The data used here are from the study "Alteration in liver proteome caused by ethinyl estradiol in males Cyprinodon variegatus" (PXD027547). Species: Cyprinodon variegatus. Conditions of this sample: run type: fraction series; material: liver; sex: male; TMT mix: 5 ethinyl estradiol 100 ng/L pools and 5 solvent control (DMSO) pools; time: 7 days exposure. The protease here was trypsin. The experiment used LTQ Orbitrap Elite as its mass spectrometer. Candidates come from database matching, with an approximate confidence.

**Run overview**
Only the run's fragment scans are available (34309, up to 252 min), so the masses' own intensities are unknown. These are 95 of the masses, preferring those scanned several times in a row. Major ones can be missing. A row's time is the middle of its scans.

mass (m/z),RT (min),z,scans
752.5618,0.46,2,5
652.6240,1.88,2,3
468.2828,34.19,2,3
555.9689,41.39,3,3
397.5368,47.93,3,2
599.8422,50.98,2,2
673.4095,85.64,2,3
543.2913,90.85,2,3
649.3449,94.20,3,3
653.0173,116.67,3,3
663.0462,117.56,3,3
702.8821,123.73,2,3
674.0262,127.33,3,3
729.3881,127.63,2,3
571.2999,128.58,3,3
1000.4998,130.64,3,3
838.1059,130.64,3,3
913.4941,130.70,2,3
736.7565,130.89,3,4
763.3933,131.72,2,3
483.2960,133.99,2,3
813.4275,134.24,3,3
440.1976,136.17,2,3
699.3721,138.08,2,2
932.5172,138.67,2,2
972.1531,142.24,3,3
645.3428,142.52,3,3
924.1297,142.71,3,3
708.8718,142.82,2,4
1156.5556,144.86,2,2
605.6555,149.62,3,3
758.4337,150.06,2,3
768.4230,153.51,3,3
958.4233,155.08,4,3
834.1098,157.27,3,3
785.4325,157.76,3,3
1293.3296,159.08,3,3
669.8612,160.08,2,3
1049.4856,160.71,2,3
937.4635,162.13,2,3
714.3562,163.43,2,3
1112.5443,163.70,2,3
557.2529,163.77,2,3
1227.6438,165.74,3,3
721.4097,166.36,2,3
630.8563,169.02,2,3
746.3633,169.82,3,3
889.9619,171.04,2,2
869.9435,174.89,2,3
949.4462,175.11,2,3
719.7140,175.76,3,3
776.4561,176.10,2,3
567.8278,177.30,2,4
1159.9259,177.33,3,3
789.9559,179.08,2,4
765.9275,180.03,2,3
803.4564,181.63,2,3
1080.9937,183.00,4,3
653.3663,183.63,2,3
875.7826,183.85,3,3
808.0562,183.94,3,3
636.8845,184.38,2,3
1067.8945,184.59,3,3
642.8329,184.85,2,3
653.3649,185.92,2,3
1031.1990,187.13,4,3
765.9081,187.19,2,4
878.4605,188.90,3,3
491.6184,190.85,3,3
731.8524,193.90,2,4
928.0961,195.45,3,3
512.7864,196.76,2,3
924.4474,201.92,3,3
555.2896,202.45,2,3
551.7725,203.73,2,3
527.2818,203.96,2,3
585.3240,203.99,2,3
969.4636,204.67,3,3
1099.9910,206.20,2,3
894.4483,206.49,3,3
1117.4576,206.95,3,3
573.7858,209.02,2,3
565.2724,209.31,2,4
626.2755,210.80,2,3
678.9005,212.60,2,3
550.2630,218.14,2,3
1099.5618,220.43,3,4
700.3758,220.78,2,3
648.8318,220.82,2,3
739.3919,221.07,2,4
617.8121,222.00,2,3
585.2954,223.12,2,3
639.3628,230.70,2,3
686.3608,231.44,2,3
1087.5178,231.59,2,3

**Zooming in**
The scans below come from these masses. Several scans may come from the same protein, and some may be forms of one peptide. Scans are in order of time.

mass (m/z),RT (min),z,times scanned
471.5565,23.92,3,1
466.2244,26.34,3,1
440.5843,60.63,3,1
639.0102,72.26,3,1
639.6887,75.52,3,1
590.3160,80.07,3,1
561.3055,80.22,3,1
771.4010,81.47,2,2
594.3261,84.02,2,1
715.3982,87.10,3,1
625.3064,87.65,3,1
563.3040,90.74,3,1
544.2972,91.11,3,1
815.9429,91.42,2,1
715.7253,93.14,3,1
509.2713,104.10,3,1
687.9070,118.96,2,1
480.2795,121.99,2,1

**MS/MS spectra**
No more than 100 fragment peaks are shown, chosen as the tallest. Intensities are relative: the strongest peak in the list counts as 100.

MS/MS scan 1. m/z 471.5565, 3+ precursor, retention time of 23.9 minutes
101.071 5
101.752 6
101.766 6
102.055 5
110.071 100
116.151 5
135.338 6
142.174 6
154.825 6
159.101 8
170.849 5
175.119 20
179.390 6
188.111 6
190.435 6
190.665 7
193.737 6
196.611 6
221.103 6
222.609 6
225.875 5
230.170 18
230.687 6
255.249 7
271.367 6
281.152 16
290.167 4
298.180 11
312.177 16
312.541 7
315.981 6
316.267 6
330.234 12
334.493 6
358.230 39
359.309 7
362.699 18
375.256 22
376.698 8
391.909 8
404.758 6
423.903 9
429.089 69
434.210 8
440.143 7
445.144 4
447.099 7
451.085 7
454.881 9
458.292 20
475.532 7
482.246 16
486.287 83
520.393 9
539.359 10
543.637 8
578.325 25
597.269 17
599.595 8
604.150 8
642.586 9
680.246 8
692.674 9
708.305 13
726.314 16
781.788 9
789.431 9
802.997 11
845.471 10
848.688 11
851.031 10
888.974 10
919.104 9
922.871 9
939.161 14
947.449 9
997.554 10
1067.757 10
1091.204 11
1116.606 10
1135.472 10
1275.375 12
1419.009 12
First choice: [TMT6plex]-QQHEDSM[Oxidation]HR
Est. probability: 98%
Ions assigned: immonium Q = 101.07, immonium E = 102.06, immonium H = 110.07, y1+ = 175.12, whole tag = 230.17, y2+ = 312.18, a1+ = 330.23, b1+ = 358.23, b4++ = 376.70, b5++ = 434.21, a2+ = 458.29, y4-CH4SO+ = 482.25, b2+ = 486.29, y6-CH4SO+ = 726.31

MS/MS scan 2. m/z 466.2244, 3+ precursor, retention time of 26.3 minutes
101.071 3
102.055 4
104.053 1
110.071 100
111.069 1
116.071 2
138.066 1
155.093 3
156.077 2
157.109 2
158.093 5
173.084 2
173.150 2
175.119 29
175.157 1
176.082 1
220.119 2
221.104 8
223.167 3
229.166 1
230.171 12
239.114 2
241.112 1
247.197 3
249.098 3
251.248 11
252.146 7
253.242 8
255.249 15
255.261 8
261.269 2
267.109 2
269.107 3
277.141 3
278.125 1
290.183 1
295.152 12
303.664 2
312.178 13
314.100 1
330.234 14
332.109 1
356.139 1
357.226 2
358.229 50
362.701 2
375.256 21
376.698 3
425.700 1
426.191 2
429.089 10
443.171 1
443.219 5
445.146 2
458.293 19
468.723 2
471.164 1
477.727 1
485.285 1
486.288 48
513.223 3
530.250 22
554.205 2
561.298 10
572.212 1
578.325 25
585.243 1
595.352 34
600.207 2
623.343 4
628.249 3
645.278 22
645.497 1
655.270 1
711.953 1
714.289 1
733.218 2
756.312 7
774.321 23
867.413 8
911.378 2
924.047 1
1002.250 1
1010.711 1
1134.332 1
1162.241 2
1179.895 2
Against scan 1, this peptide measures about 16.00 Da lighter. The peaks in common include that scan's b1+, b2+, b4++, y1+ and y2+.
First choice: [TMT6plex]-QQHEDSMHR
Est. probability: 99%
Ions assigned: immonium Q = 101.07, immonium E = 102.06, immonium M = 104.05, immonium H = 110.07, y1-H2O+ = 157.11, y1-NH3+ = 158.09, y1+ = 175.12, whole tag = 230.17, internal HE-CO = 239.11, internal MH-CO = 241.11, internal HE-H2O = 249.10, internal HE = 267.11, internal MH = 269.11, y2-NH3+ = 295.15, b3-NH3++ = 303.66, y2+ = 312.18, internal EDS-H2O = 314.10, a1+ = 330.23, internal EDS = 332.11, internal SMH = 356.14, b1+ = 358.23, b4++ = 376.70, b5-NH3++ = 425.70, y3-NH3+ = 426.19, y3+ = 443.22, a2+ = 458.29, b6-H2O++ = 468.72, internal DSMH = 471.16, b6++ = 477.73, b2+ = 486.29, y4-NH3+ = 513.22, y4+ = 530.25, a3+ = 595.35, b3+ = 623.34, y5-NH3+ = 628.25, y5+ = 645.28, y6-H2O+ = 756.31, y6+ = 774.32, b5+ = 867.41, y7+ = 911.38

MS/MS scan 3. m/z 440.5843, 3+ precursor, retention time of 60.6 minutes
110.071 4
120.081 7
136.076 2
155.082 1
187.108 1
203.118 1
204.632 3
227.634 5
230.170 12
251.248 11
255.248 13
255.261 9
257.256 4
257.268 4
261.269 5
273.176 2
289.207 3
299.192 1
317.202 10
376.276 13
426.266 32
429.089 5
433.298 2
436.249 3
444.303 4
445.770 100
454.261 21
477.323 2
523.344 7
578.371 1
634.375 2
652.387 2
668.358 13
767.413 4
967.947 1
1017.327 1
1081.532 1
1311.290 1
First choice: [TMT6plex]-SHVDEFK[TMT6plex]
Est. probability: 99%
Ions assigned: immonium H = 110.07, immonium F = 120.08, b2++ = 227.63, whole tag = 230.17, a1+ = 289.21, b1+ = 317.20, y1+ = 376.28, a2+ = 426.27, b2-H2O+ = 436.25, b2+ = 454.26, y2+ = 523.34, y3-H2O+ = 634.38, y3+ = 652.39, b4+ = 668.36, y4+ = 767.41

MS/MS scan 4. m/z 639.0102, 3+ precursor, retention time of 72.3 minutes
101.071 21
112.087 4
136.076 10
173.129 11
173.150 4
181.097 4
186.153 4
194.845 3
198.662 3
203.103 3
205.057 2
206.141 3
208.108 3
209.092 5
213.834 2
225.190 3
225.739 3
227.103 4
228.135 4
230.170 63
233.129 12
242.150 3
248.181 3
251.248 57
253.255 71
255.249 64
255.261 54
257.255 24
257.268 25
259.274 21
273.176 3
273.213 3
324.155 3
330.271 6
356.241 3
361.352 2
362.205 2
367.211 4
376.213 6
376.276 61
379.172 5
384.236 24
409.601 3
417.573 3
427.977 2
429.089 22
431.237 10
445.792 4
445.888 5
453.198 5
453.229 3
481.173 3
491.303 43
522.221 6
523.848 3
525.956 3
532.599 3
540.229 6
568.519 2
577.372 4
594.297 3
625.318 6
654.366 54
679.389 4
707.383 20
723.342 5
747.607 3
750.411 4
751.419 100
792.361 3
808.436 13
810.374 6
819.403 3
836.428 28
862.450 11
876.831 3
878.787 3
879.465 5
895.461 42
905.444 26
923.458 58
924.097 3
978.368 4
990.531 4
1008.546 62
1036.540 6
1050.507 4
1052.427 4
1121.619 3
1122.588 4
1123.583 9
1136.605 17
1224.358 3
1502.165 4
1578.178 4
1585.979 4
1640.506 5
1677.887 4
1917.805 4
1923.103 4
First choice: INRPPEESIQPYDK[TMT6plex]
Est. probability: 99%
Ions assigned: immonium Q = 101.07, immonium R-NH3 = 112.09, immonium Y = 136.08, b2+ = 228.14, whole tag = 230.17, internal PPE = 324.16, a3+ = 356.24, b3-NH3+ = 367.21, y4++ = 376.21, y1+ = 376.28, b3+ = 384.24, y5-H2O++ = 431.24, internal PPEE = 453.20, b8-H2O++ = 453.23, y2+ = 491.30, internal PPEES = 540.23, y3+ = 654.37, a6+ = 679.39, b6+ = 707.38, y4+ = 751.42, a7+ = 808.44, b7-NH3+ = 819.40, b7+ = 836.43, y5-NH3+ = 862.45, a8+ = 895.46, b8-H2O+ = 905.44, b8+ = 923.46, a9+ = 1008.55, b9+ = 1036.54

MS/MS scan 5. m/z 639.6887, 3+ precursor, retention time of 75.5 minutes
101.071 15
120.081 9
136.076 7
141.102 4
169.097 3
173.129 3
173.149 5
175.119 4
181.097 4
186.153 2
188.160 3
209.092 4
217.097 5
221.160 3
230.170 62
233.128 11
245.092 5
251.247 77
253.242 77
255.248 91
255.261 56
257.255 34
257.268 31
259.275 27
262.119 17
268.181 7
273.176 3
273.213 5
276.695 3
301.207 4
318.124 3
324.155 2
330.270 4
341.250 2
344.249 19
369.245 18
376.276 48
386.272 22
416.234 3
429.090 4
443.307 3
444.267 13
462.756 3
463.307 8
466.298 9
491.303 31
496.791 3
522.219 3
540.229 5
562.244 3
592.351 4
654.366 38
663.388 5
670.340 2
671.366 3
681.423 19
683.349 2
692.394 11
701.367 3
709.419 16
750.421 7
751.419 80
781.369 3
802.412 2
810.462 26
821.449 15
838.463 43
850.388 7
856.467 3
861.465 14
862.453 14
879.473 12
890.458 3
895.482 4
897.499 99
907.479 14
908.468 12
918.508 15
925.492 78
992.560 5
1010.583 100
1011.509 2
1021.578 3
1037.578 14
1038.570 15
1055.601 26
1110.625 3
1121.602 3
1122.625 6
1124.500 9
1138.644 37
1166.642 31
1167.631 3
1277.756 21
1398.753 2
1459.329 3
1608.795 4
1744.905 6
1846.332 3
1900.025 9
Against scan 4, this peptide measures about 2.04 Da heavier. Recurring here: that scan's y1+, y2+, y3+ and y4+. Moved by the same mass: scan 4's b3+ to 386.27 (b1+ here), b6+ to 709.42 (b4+ here), b7+ to 838.46 (b5+ here), b8+ to 925.49 (b6+ here), b9+ to 1038.57 (b7+ here).
First choice: [TMT6plex]-RPPEESIQPYDK[TMT6plex]
Est. probability: 99%
Ions assigned: immonium Q = 101.07, immonium Y = 136.08, whole tag = 230.17, internal PPE = 324.16, y1+ = 376.28, b1+ = 386.27, b2-NH3+ = 466.30, y2+ = 491.30, internal PPEES = 540.23, y3+ = 654.37, a4+ = 681.42, b4-NH3+ = 692.39, b4+ = 709.42, y4+ = 751.42, a5+ = 810.46, b5+ = 838.46, y5-H2O+ = 861.47, y5-NH3+ = 862.45, y5+ = 879.47, a6+ = 897.50, b6-H2O+ = 907.48, b6-NH3+ = 908.47, b6+ = 925.49, y6+ = 992.56, a7+ = 1010.58, b7+ = 1038.57, a8+ = 1138.64, b8+ = 1166.64

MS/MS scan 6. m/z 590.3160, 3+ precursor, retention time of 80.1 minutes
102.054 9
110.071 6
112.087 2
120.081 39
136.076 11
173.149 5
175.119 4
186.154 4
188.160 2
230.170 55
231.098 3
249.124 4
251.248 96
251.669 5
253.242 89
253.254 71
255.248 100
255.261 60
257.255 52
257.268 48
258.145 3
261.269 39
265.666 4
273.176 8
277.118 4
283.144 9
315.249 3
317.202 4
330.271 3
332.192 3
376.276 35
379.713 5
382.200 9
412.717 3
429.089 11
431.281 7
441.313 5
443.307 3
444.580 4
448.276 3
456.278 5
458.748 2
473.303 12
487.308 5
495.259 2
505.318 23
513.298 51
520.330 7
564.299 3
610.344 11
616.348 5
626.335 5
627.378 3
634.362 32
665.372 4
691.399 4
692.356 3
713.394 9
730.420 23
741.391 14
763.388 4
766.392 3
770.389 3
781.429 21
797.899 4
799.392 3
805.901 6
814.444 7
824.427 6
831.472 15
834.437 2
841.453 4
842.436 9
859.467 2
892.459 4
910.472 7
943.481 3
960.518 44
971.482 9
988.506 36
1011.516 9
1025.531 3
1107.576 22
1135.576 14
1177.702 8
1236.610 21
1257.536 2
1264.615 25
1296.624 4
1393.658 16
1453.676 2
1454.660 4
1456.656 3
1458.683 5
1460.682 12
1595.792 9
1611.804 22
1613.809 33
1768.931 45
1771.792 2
First choice: [TMT6plex]-SRGPMTEFEEK[TMT6plex]
Est. probability: 99%
Ions assigned: immonium E = 102.05, immonium R-NH3 = 112.09, immonium F = 120.08, whole tag = 230.17, b3++ = 265.67, b1+ = 317.20, y1+ = 376.28, b5++ = 379.71, b2-NH3+ = 456.28, b2+ = 473.30, y2-H2O+ = 487.31, y2+ = 505.32, b3-NH3+ = 513.30, b4-NH3+ = 610.34, y3-H2O+ = 616.35, b4+ = 627.38, y3+ = 634.36, b5-NH3+ = 741.39, y4+ = 781.43, a6+ = 831.47, b6-H2O+ = 841.45, b6-NH3+ = 842.44, b6+ = 859.47, y5-H2O+ = 892.46, y5+ = 910.47, a7+ = 960.52, b7-NH3+ = 971.48, b7+ = 988.51, y6+ = 1011.52, a8+ = 1107.58, b8+ = 1135.58, b9+ = 1264.62, y9+ = 1296.62, b10+ = 1393.66, parent+ = 1768.93

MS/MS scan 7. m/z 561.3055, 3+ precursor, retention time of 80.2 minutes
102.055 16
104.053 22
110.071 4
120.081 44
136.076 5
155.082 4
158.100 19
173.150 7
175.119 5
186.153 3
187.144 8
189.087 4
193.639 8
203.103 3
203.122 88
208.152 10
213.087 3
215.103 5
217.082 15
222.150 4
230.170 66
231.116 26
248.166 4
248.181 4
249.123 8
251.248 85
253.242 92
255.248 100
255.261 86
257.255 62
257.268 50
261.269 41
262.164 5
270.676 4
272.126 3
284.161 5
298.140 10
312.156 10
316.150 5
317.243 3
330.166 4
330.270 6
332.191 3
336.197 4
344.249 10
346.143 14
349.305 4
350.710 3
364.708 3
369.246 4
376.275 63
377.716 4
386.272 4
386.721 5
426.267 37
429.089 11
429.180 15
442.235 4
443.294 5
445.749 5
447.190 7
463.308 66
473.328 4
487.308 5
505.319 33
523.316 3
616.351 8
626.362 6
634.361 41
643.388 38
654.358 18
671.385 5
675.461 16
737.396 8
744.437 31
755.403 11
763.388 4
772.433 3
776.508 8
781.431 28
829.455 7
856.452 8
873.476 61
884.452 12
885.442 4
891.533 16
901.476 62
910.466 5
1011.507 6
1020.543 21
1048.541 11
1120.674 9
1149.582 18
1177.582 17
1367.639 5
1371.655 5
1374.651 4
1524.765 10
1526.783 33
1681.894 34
Relative to scan 6, this peptide measures about 87.03 Da lighter. Recurring here: scan 6's y1+, y2+, y3+, y4+ and y5+. Shifted by that mass, divided by the ion's charge: scan 6's b2+ to 386.27 (b1+ here), b3++ to 222.15 (b2++ here), b5++ to 336.20 (b4++ here), b6+ to 772.43 (b5+ here), b7+ to 901.48 (b6+ here).
First choice: [TMT6plex]-RGPMTEFEEK[TMT6plex]
Est. probability: 99%
Ions assigned: immonium E = 102.06, immonium M = 104.05, immonium F = 120.08, b1++ = 193.64, b2++ = 222.15, whole tag = 230.17, b3-NH3++ = 262.16, b3++ = 270.68, b4++ = 336.20, y1+ = 376.28, b5-H2O++ = 377.72, b1+ = 386.27, b5++ = 386.72, b2-NH3+ = 426.27, b6-H2O++ = 442.24, b2+ = 443.29, y2-H2O+ = 487.31, y2+ = 505.32, b3-NH3+ = 523.32, y3-H2O+ = 616.35, y3+ = 634.36, a4+ = 643.39, b4-NH3+ = 654.36, b4+ = 671.39, a5+ = 744.44, b5-NH3+ = 755.40, b5+ = 772.43, y4+ = 781.43, a6+ = 873.48, b6-NH3+ = 884.45, b6+ = 901.48, y5+ = 910.47, a7+ = 1020.54, b7+ = 1048.54, b8+ = 1177.58, parent+ = 1681.89

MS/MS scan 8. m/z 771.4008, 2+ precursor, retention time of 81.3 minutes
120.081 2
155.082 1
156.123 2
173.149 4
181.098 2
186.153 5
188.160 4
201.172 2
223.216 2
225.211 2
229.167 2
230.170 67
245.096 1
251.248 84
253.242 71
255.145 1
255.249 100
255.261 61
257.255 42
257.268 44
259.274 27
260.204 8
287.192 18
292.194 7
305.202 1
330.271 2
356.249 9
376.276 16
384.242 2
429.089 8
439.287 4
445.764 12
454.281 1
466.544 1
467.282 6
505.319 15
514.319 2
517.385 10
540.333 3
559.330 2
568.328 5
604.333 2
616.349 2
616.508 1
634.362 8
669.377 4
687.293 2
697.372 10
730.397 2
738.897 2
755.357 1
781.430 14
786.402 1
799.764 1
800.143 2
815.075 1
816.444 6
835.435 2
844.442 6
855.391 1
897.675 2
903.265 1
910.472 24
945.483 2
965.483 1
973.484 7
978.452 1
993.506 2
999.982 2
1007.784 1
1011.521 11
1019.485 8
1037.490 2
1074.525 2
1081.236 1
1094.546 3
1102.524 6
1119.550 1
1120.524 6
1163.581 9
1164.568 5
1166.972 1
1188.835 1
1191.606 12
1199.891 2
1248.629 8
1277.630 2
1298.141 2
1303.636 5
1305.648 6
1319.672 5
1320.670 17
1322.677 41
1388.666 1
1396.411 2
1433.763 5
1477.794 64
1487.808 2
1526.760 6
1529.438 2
Compared with scan 7, this peptide measures about 140.11 Da lighter. The peaks in common include scan 7's y1+, y2+, y3+, y4+ and y5+. Moved by the same mass: that scan's b8+ to 1037.49 (b7+ here).
First choice: [TMT6plex]-GPM[Oxidation]TEFEEK[TMT6plex]
Est. probability: 90%
Ions assigned: immonium F = 120.08, whole tag = 230.17, b1+ = 287.19, a2+ = 356.25, y1+ = 376.28, b2+ = 384.24, b3-CH4SO+ = 467.28, y2+ = 505.32, b4-CH4SO+ = 568.33, y3-H2O+ = 616.35, y3+ = 634.36, b5-CH4SO+ = 697.37, y4+ = 781.43, b6-CH4SO+ = 844.44, y5+ = 910.47, b7-CH4SO+ = 973.48, y6-H2O+ = 993.51, y6+ = 1011.52, b7+ = 1037.49, b8-CH4SO+ = 1102.52, y8-CH4SO+ = 1191.61

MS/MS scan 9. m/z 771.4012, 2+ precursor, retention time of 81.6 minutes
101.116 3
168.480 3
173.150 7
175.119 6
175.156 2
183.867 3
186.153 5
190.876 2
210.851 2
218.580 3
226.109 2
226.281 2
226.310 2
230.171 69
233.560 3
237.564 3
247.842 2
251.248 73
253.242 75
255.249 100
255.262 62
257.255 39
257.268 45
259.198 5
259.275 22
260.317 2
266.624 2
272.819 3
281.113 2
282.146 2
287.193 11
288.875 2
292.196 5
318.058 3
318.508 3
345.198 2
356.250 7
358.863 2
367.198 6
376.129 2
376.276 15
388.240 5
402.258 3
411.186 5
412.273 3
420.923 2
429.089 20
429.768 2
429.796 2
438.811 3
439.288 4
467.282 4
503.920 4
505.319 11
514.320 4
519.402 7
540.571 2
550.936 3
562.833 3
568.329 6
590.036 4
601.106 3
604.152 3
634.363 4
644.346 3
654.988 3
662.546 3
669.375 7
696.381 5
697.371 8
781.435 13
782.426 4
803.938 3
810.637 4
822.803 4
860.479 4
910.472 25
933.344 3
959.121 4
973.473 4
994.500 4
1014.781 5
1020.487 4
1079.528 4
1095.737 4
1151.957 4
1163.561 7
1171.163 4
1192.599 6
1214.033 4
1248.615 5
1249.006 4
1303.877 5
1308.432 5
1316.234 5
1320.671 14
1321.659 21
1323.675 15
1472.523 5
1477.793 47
Same precursor as scan 8 and at about the same time. Recurring here: scan 8's b1+, y1+, y2+, y3+, y4+ and y5+.
First choice: [TMT6plex]-GPM[Oxidation]TEFEEK[TMT6plex]
Est. probability: 90%
Ions assigned: whole tag = 230.17, a1+ = 259.20, b1+ = 287.19, a2+ = 356.25, y1+ = 376.28, b3-CH4SO+ = 467.28, y2+ = 505.32, b4-CH4SO+ = 568.33, y3+ = 634.36, b5-CH4SO+ = 697.37, y4+ = 781.44, y5+ = 910.47, y6-NH3+ = 994.50

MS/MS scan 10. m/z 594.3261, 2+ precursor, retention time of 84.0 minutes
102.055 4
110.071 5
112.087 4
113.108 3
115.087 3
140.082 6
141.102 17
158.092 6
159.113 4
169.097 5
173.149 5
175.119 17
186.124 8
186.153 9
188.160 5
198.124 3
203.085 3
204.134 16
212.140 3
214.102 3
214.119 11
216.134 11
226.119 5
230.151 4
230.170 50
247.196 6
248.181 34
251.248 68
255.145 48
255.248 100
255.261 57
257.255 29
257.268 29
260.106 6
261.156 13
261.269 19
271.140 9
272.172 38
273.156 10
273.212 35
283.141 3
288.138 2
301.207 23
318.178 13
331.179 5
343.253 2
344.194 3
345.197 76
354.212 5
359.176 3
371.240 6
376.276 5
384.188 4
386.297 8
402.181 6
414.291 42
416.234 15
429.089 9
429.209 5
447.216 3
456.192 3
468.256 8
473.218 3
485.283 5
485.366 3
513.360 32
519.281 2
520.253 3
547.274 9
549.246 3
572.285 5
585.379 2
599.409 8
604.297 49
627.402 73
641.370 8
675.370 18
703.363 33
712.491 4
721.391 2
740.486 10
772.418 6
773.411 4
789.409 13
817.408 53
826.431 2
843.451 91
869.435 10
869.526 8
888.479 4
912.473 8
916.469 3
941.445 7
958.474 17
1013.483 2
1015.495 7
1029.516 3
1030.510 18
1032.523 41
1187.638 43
First choice: [TMT6plex]-N[Deamidated]AMGVNVPR
Est. probability: 99%
Ions assigned: immonium R-NH3 = 112.09, y1-NH3+ = 158.09, y1+ = 175.12, whole tag = 230.17, y2-NH3+ = 255.15, internal AMG = 260.11, internal GVN = 271.14, y2+ = 272.17, internal MGV = 288.14, b1+ = 345.20, y3-NH3+ = 354.21, internal AMGV = 359.18, y3+ = 371.24, internal MGVN = 402.18, b2+ = 416.23, y4-NH3+ = 468.26, y4+ = 485.28, a3+ = 519.28, b3+ = 547.27, b4+ = 604.30, y6+ = 641.37, a5+ = 675.37, b5+ = 703.36, y7+ = 772.42, a6+ = 789.41, b6+ = 817.41, y8-NH3+ = 826.43, y8+ = 843.45, a7+ = 888.48, b7+ = 916.47, parent+ = 1187.64

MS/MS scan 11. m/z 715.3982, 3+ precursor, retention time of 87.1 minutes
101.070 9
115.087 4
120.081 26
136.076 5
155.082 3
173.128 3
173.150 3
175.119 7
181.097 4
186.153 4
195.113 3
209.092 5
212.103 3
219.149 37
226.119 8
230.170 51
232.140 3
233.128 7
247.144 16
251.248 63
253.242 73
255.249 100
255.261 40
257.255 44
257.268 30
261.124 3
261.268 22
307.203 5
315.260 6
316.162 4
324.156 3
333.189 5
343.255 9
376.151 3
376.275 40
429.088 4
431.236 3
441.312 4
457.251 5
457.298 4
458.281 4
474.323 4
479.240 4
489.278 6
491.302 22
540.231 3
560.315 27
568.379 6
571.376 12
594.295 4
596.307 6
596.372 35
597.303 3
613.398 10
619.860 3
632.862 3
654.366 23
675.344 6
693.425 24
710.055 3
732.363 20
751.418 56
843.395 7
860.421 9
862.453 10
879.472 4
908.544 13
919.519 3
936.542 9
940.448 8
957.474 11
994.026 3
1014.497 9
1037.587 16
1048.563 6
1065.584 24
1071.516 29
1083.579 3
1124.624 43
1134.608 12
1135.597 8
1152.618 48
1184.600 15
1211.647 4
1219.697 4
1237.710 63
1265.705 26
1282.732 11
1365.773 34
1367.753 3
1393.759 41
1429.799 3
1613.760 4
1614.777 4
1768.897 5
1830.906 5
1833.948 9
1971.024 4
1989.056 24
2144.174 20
Relative to scan 4, the neutral mass is about 229.16 Da heavier. The peaks in common include that scan's y1+, y2+, y3+ and y4+. Moved by the same mass: scan 4's b2+ to 457.30, b3+ to 613.40, b6+ to 936.54, b7+ to 1065.58, b8+ to 1152.62.
First choice: [TMT6plex]-INRPPEESIQPYDK[TMT6plex]
Est. probability: 99%
Ions assigned: immonium Q = 101.07, immonium Y = 136.08, whole tag = 230.17, b3++ = 307.20, a1+ = 315.26, internal PPE = 324.16, b1+ = 343.26, internal PYD = 376.15, y1+ = 376.28, y5-H2O++ = 431.24, b2+ = 457.30, y2+ = 491.30, internal PPEES = 540.23, y8-NH3++ = 596.31, b3-NH3+ = 596.37, b3+ = 613.40, y3+ = 654.37, b4-NH3+ = 693.43, y4+ = 751.42, y5-NH3+ = 862.45, y5+ = 879.47, b6-NH3+ = 919.52, b6+ = 936.54, a7+ = 1037.59, b7-NH3+ = 1048.56, b7+ = 1065.58, a8+ = 1124.62, b8-H2O+ = 1134.61, b8-NH3+ = 1135.60, b8+ = 1152.62, a9+ = 1237.71, b9+ = 1265.71, a10+ = 1365.77, b10+ = 1393.76, b13+ = 1768.90, parent+ = 2144.17

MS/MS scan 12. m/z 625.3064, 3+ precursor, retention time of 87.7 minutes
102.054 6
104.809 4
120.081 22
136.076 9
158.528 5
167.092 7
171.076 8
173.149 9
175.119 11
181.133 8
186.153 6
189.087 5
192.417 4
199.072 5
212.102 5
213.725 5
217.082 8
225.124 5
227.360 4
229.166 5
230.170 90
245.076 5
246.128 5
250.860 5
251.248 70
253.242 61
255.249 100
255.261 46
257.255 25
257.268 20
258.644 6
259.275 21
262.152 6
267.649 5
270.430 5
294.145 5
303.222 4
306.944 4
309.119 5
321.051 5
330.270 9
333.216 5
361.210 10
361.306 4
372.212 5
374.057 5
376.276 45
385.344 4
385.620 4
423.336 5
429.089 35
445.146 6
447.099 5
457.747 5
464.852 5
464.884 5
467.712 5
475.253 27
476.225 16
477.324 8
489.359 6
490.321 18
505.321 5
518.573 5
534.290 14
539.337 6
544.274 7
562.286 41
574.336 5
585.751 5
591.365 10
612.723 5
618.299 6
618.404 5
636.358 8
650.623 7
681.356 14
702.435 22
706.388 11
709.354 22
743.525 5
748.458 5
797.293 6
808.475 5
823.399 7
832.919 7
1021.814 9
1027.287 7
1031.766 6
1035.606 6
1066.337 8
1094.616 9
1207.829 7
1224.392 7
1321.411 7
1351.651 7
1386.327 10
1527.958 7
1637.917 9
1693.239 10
First choice: [TMT6plex]-MNSFNTDEDTNK[TMT6plex]
Est. probability: 99%
Ions assigned: immonium E = 102.05, immonium F = 120.08, whole tag = 230.17, a1+ = 333.22, b1+ = 361.21, y1+ = 376.28, b2+ = 475.25, y2+ = 490.32, a3+ = 534.29, b3-H2O+ = 544.27, b3+ = 562.29, y3-NH3+ = 574.34, y3+ = 591.37, a4+ = 681.36, y4+ = 706.39, b4+ = 709.35, b5+ = 823.40

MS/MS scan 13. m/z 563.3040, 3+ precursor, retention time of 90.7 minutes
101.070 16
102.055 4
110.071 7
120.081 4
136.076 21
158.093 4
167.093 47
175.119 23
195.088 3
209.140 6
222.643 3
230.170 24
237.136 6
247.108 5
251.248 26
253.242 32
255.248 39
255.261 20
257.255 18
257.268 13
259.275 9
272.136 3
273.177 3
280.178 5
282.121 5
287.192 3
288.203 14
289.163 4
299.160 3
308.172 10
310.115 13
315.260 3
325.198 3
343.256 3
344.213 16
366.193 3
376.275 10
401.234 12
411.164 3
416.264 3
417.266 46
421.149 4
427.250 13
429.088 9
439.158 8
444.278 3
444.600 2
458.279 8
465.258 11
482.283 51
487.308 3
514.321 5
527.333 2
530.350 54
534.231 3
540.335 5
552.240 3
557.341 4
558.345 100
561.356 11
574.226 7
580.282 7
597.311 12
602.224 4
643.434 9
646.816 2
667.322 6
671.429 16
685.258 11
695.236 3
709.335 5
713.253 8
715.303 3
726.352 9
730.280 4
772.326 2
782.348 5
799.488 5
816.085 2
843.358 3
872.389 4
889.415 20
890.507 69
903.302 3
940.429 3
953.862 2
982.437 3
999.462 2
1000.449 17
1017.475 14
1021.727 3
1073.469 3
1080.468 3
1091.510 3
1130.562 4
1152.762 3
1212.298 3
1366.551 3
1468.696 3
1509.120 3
First choice: [TMT6plex]-GGTLIQYEDH[Carbamidomethyl]LR
Est. probability: 90%
Ions assigned: immonium Q = 101.07, immonium E = 102.06, immonium H = 110.07, immonium Y = 136.08, y1-NH3+ = 158.09, y1+ = 175.12, whole tag = 230.17, b1+ = 287.19, y2+ = 288.20, y4++ = 299.16, b2+ = 344.21, a3+ = 417.27, internal EDH[Carbamidomethyl]-H2O = 421.15, b3-H2O+ = 427.25, internal EDH[Carbamidomethyl] = 439.16, y3-NH3+ = 465.26, y3+ = 482.28, a4+ = 530.35, b4-H2O+ = 540.34, internal EDH[Carbamidomethyl]L = 552.24, b4+ = 558.35, y4-NH3+ = 580.28, y4+ = 597.31, internal YEDH[Carbamidomethyl] = 602.22, a5+ = 643.43, b5+ = 671.43, y5+ = 726.35, b6+ = 799.49, y6-NH3+ = 872.39, y6+ = 889.42, y7-H2O+ = 999.46, y7-NH3+ = 1000.45, y7+ = 1017.48, y8+ = 1130.56

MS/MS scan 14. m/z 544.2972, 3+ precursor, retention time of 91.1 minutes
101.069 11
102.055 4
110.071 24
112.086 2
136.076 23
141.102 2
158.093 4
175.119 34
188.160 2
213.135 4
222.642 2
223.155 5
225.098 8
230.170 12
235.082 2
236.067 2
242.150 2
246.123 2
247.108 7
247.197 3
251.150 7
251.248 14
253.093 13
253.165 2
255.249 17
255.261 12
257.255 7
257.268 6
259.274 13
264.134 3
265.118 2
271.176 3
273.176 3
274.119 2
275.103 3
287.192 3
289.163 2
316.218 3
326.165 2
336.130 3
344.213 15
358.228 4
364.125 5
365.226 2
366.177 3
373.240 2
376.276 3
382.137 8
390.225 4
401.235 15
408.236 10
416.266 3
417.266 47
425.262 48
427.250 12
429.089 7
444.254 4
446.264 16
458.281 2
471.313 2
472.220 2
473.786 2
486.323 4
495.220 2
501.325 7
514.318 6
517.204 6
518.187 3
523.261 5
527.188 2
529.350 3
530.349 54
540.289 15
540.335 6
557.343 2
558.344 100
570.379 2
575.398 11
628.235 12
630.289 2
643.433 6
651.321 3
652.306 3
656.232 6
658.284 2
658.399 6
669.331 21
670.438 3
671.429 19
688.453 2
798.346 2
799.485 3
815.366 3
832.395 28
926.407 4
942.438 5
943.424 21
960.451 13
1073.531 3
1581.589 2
Against scan 13, the neutral mass is about 57.02 Da lighter. Recurring here: that scan's b1+, b2+, b4+, b5+, b6+ and y1+. Moved by the same mass: scan 13's y3+ to 425.26, y4+ to 540.29, y5+ to 669.33, y6+ to 832.40, y7+ to 960.45.
First choice: [TMT6plex]-GGTLIQYEDHLR
Est. probability: 99%
Ions assigned: immonium Q = 101.07, immonium E = 102.06, immonium H = 110.07, immonium R-NH3 = 112.09, immonium Y = 136.08, y1-NH3+ = 158.09, y1+ = 175.12, y3++ = 213.14, internal HL-CO = 223.16, internal DH-CO = 225.10, whole tag = 230.17, internal IQ = 242.15, internal HL = 251.15, internal DH = 253.09, y2-NH3+ = 271.18, b1+ = 287.19, a2+ = 316.22, y5-H2O++ = 326.17, b2+ = 344.21, internal EDH-H2O = 364.13, internal DHL = 366.18, internal EDH = 382.14, y3-NH3+ = 408.24, a3+ = 417.27, y3+ = 425.26, b3-H2O+ = 427.25, y7-NH3++ = 472.22, internal EDHL = 495.22, y4-NH3+ = 523.26, a4+ = 530.35, y4+ = 540.29, b4-H2O+ = 540.34, b4+ = 558.34, a5+ = 643.43, y5-H2O+ = 651.32, y5-NH3+ = 652.31, y5+ = 669.33, b5+ = 671.43, b6+ = 799.49, y6-NH3+ = 815.37, y6+ = 832.40, y7-H2O+ = 942.44, y7-NH3+ = 943.42, y7+ = 960.45, y8+ = 1073.53

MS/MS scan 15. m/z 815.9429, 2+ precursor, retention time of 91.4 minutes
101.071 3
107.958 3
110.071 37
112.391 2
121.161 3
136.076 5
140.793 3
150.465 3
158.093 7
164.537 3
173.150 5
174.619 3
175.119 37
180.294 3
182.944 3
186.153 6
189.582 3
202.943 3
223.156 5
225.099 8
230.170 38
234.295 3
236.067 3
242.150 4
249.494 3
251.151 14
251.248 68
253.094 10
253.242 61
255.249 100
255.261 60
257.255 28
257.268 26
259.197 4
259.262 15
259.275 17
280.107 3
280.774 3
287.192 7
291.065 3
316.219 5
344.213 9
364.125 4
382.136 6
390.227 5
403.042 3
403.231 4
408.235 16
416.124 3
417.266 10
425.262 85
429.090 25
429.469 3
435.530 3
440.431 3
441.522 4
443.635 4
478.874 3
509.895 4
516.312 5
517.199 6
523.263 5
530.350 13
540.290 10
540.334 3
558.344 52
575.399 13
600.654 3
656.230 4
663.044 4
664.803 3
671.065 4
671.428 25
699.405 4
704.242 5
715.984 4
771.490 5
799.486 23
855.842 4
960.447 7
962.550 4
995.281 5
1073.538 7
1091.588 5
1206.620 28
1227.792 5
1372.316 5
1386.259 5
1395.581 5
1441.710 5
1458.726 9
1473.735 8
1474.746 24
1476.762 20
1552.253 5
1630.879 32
The same neutral mass as scan 14, in a different charge state and at about the same time. The peaks in common include that scan's b4+, b5+, b6+, y1+, y3+, y4+, y7+ and y8+.
First choice: [TMT6plex]-GGTLIQYEDHLR
Est. probability: 99%
Ions assigned: immonium Q = 101.07, immonium H = 110.07, immonium Y = 136.08, y1-NH3+ = 158.09, y1+ = 175.12, whole tag = 230.17, a1+ = 259.20, b1+ = 287.19, a2+ = 316.22, b2+ = 344.21, internal EDH-H2O = 364.13, internal EDH = 382.14, y3-NH3+ = 408.24, a3+ = 417.27, y3+ = 425.26, y4-NH3+ = 523.26, a4+ = 530.35, y4+ = 540.29, b4-H2O+ = 540.33, b4+ = 558.34, b5+ = 671.43, a6+ = 771.49, b6+ = 799.49, y7+ = 960.45, b7+ = 962.55, y8+ = 1073.54, b8+ = 1091.59, b9+ = 1206.62, parent+ = 1630.88

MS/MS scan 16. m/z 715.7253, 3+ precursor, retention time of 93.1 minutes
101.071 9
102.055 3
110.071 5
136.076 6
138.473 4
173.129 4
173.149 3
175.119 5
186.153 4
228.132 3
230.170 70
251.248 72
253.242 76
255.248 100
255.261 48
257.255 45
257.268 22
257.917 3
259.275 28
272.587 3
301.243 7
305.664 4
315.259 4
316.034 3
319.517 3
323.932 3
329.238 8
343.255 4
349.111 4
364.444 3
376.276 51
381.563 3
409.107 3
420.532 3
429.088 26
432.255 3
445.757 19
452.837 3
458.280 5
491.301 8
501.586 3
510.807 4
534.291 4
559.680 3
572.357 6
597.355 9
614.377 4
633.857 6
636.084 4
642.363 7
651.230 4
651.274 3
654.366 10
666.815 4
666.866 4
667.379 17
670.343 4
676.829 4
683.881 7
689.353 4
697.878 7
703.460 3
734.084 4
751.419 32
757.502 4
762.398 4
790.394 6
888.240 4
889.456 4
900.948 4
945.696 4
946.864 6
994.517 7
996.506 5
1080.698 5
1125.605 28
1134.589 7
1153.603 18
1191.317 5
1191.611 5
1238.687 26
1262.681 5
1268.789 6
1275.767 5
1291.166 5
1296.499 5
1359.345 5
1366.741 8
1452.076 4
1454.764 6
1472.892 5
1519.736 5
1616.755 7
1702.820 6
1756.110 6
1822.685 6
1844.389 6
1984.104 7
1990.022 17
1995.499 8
Compared with scan 11, the neutral mass is about 0.98 Da heavier. Recurring here: scan 11's b1+, y1+, y2+, y3+ and y4+. Shifted by that mass: that scan's b2+ to 458.28, b3+ to 614.38, b8+ to 1153.60.
First choice: [TMT6plex]-IN[Deamidated]RPPEESIQPYDK[TMT6plex]
Est. probability: 99%
Ions assigned: immonium Q = 101.07, immonium E = 102.06, immonium Y = 136.08, whole tag = 230.17, a1+ = 315.26, b1+ = 343.26, y1+ = 376.28, b2+ = 458.28, y2+ = 491.30, b3-NH3+ = 597.36, b3+ = 614.38, y3+ = 654.37, b10++ = 697.88, y4+ = 751.42, a8+ = 1125.61, b8+ = 1153.60, y8-NH3+ = 1191.61

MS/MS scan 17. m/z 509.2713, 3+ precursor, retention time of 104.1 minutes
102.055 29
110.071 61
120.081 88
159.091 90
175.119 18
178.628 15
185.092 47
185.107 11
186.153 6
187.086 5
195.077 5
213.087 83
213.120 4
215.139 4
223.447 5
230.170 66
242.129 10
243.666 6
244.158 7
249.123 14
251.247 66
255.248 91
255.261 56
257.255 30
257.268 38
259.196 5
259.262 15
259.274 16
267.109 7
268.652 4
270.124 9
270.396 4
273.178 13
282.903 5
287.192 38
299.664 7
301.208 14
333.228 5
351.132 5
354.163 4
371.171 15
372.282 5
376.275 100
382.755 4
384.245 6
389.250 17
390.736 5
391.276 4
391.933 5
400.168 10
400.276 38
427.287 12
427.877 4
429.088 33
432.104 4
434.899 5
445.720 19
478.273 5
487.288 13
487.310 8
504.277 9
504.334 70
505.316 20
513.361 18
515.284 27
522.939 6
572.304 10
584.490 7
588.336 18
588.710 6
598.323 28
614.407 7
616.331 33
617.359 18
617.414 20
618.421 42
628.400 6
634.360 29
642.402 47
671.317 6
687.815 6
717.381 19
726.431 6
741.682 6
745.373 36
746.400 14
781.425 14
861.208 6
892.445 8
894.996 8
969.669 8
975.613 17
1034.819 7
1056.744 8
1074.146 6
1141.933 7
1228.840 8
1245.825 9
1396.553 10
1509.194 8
Compared with scan 8, the neutral mass is about 15.99 Da lighter. The peaks in common include scan 8's b1+, b2+, y1+, y2+, y3+ and y4+.
First choice: [TMT6plex]-GPMTEFEEK[TMT6plex]
Est. probability: 99%
Ions assigned: immonium E = 102.06, immonium F = 120.08, whole tag = 230.17, y2-H2O++ = 244.16, a1+ = 259.20, b1+ = 287.19, y1+ = 376.28, b2+ = 384.25, a3+ = 487.29, y2-H2O+ = 487.31, y2+ = 505.32, b3+ = 515.28, a4+ = 588.34, b4-H2O+ = 598.32, b4+ = 616.33, y3+ = 634.36, a5+ = 717.38, b5+ = 745.37, y4+ = 781.43, b6+ = 892.45

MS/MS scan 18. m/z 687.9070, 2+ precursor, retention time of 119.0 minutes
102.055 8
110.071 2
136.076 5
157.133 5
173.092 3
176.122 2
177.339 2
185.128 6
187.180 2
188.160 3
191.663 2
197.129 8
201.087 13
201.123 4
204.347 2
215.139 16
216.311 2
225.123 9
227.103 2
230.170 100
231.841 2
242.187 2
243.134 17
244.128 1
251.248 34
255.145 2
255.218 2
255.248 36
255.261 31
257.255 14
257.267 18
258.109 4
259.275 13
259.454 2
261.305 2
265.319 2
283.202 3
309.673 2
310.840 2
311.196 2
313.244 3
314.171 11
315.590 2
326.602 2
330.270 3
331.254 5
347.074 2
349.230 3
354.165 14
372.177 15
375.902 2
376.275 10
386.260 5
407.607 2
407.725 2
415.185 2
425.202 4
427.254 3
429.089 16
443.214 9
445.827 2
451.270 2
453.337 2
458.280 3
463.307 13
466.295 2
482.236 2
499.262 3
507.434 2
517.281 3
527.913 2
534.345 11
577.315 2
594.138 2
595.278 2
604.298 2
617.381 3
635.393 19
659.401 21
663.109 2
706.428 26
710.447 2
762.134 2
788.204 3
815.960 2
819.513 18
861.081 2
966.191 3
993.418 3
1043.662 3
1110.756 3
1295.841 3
First choice: ELEALLATASK[TMT6plex]
Est. probability: 99%
Ions assigned: a1+ = 102.06, a2+ = 215.14, b2-H2O+ = 225.12, whole tag = 230.17, b2+ = 243.13, internal ATA = 244.13, internal LEA = 314.17, b3-H2O+ = 354.17, b3+ = 372.18, y1+ = 376.28, b4-H2O+ = 425.20, internal LEAL = 427.25, b4+ = 443.21, y2+ = 463.31, y3+ = 534.35, y4-H2O+ = 617.38, y4+ = 635.39, y5+ = 706.43, y6+ = 819.51

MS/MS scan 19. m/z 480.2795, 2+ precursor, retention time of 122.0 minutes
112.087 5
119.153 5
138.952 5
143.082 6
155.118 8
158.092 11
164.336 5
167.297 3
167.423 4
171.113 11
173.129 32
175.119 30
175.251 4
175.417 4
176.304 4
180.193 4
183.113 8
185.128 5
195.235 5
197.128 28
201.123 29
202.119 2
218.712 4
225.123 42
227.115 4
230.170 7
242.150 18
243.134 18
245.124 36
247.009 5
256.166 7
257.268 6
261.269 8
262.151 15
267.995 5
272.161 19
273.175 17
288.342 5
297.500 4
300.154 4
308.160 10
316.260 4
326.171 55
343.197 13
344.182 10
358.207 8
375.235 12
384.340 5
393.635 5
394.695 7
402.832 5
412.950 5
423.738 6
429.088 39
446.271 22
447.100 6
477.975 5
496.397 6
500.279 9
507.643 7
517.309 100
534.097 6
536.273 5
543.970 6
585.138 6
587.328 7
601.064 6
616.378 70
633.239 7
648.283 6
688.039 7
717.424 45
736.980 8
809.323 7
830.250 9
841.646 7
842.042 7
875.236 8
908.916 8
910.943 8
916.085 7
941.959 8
First choice: [Acetyl]-SLTVAALSR
Est. probability: 99%
Ions assigned: immonium R-NH3 = 112.09, internal AA = 143.08, y1-NH3+ = 158.09, internal VA = 171.11, internal TV-CO = 173.13, y1+ = 175.12, internal TV-H2O = 183.11, internal AL = 185.13, internal TV = 201.12, b2-H2O+ = 225.12, internal VAA = 242.15, b2+ = 243.13, y2-NH3+ = 245.12, internal AAL = 256.17, y2+ = 262.15, internal TVA = 272.16, b3-H2O+ = 326.17, internal TVAA = 343.20, b3+ = 344.18, y3-NH3+ = 358.21, y3+ = 375.24, y4+ = 446.27, y5-NH3+ = 500.28, y5+ = 517.31, y6+ = 616.38, y7+ = 717.42

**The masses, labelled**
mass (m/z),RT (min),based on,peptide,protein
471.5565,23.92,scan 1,[TMT6plex]-QQHEDSM[Oxidation]HR,UTP--glucose-1-phosphate uridylyltransferase (A0A3Q2D5E9)
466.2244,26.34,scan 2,[TMT6plex]-QQHEDSMHR,UTP--glucose-1-phosphate uridylyltransferase (A0A3Q2D5E9)
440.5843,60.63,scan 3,[TMT6plex]-SHVDEFK[TMT6plex],a variant or close relative of UTP--glucose-1-phosphate uridylyltransferase (A0A3Q2D5E9)
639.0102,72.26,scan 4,INRPPEESIQPYDK[TMT6plex],UTP--glucose-1-phosphate uridylyltransferase (A0A3Q2D5E9)
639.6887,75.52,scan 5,[TMT6plex]-RPPEESIQPYDK[TMT6plex],UTP--glucose-1-phosphate uridylyltransferase (A0A3Q2D5E9)
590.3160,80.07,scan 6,[TMT6plex]-SRGPMTEFEEK[TMT6plex],UTP--glucose-1-phosphate uridylyltransferase (A0A3Q2D5E9)
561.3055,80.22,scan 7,[TMT6plex]-RGPMTEFEEK[TMT6plex],UTP--glucose-1-phosphate uridylyltransferase (A0A3Q2D5E9)
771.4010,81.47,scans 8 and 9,[TMT6plex]-GPM[Oxidation]TEFEEK[TMT6plex],UTP--glucose-1-phosphate uridylyltransferase (A0A3Q2D5E9)
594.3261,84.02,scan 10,[TMT6plex]-N[Deamidated]AMGVNVPR,UTP--glucose-1-phosphate uridylyltransferase (A0A3Q2D5E9)
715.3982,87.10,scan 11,[TMT6plex]-INRPPEESIQPYDK[TMT6plex],UTP--glucose-1-phosphate uridylyltransferase (A0A3Q2D5E9)
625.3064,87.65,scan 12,[TMT6plex]-MNSFNTDEDTNK[TMT6plex],UTP--glucose-1-phosphate uridylyltransferase (A0A3Q2D5E9)
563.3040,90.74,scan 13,[TMT6plex]-GGTLIQYEDH[Carbamidomethyl]LR,UTP--glucose-1-phosphate uridylyltransferase (A0A3Q2D5E9)
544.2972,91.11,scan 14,[TMT6plex]-GGTLIQYEDHLR,UTP--glucose-1-phosphate uridylyltransferase (A0A3Q2D5E9)
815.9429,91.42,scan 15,[TMT6plex]-GGTLIQYEDHLR,UTP--glucose-1-phosphate uridylyltransferase (A0A3Q2D5E9)
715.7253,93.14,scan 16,[TMT6plex]-IN[Deamidated]RPPEESIQPYDK[TMT6plex],UTP--glucose-1-phosphate uridylyltransferase (A0A3Q2D5E9)
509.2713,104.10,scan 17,[TMT6plex]-GPMTEFEEK[TMT6plex],UTP--glucose-1-phosphate uridylyltransferase (A0A3Q2D5E9)
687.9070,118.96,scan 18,ELEALLATASK[TMT6plex],UTP--glucose-1-phosphate uridylyltransferase (A0A3Q2D5E9)
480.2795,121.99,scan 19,[Acetyl]-SLTVAALSR,UTP--glucose-1-phosphate uridylyltransferase (A0A3Q2D5E9)

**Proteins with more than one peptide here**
- Scans 1, 2, 3, 4, 5, 6, 7, 8, 9, 10, 11, 12, 13, 14, 15, 16, 17, 18 and 19: 12 peptides of UTP--glucose-1-phosphate uridylyltransferase (A0A3Q2D5E9) or of its close relatives.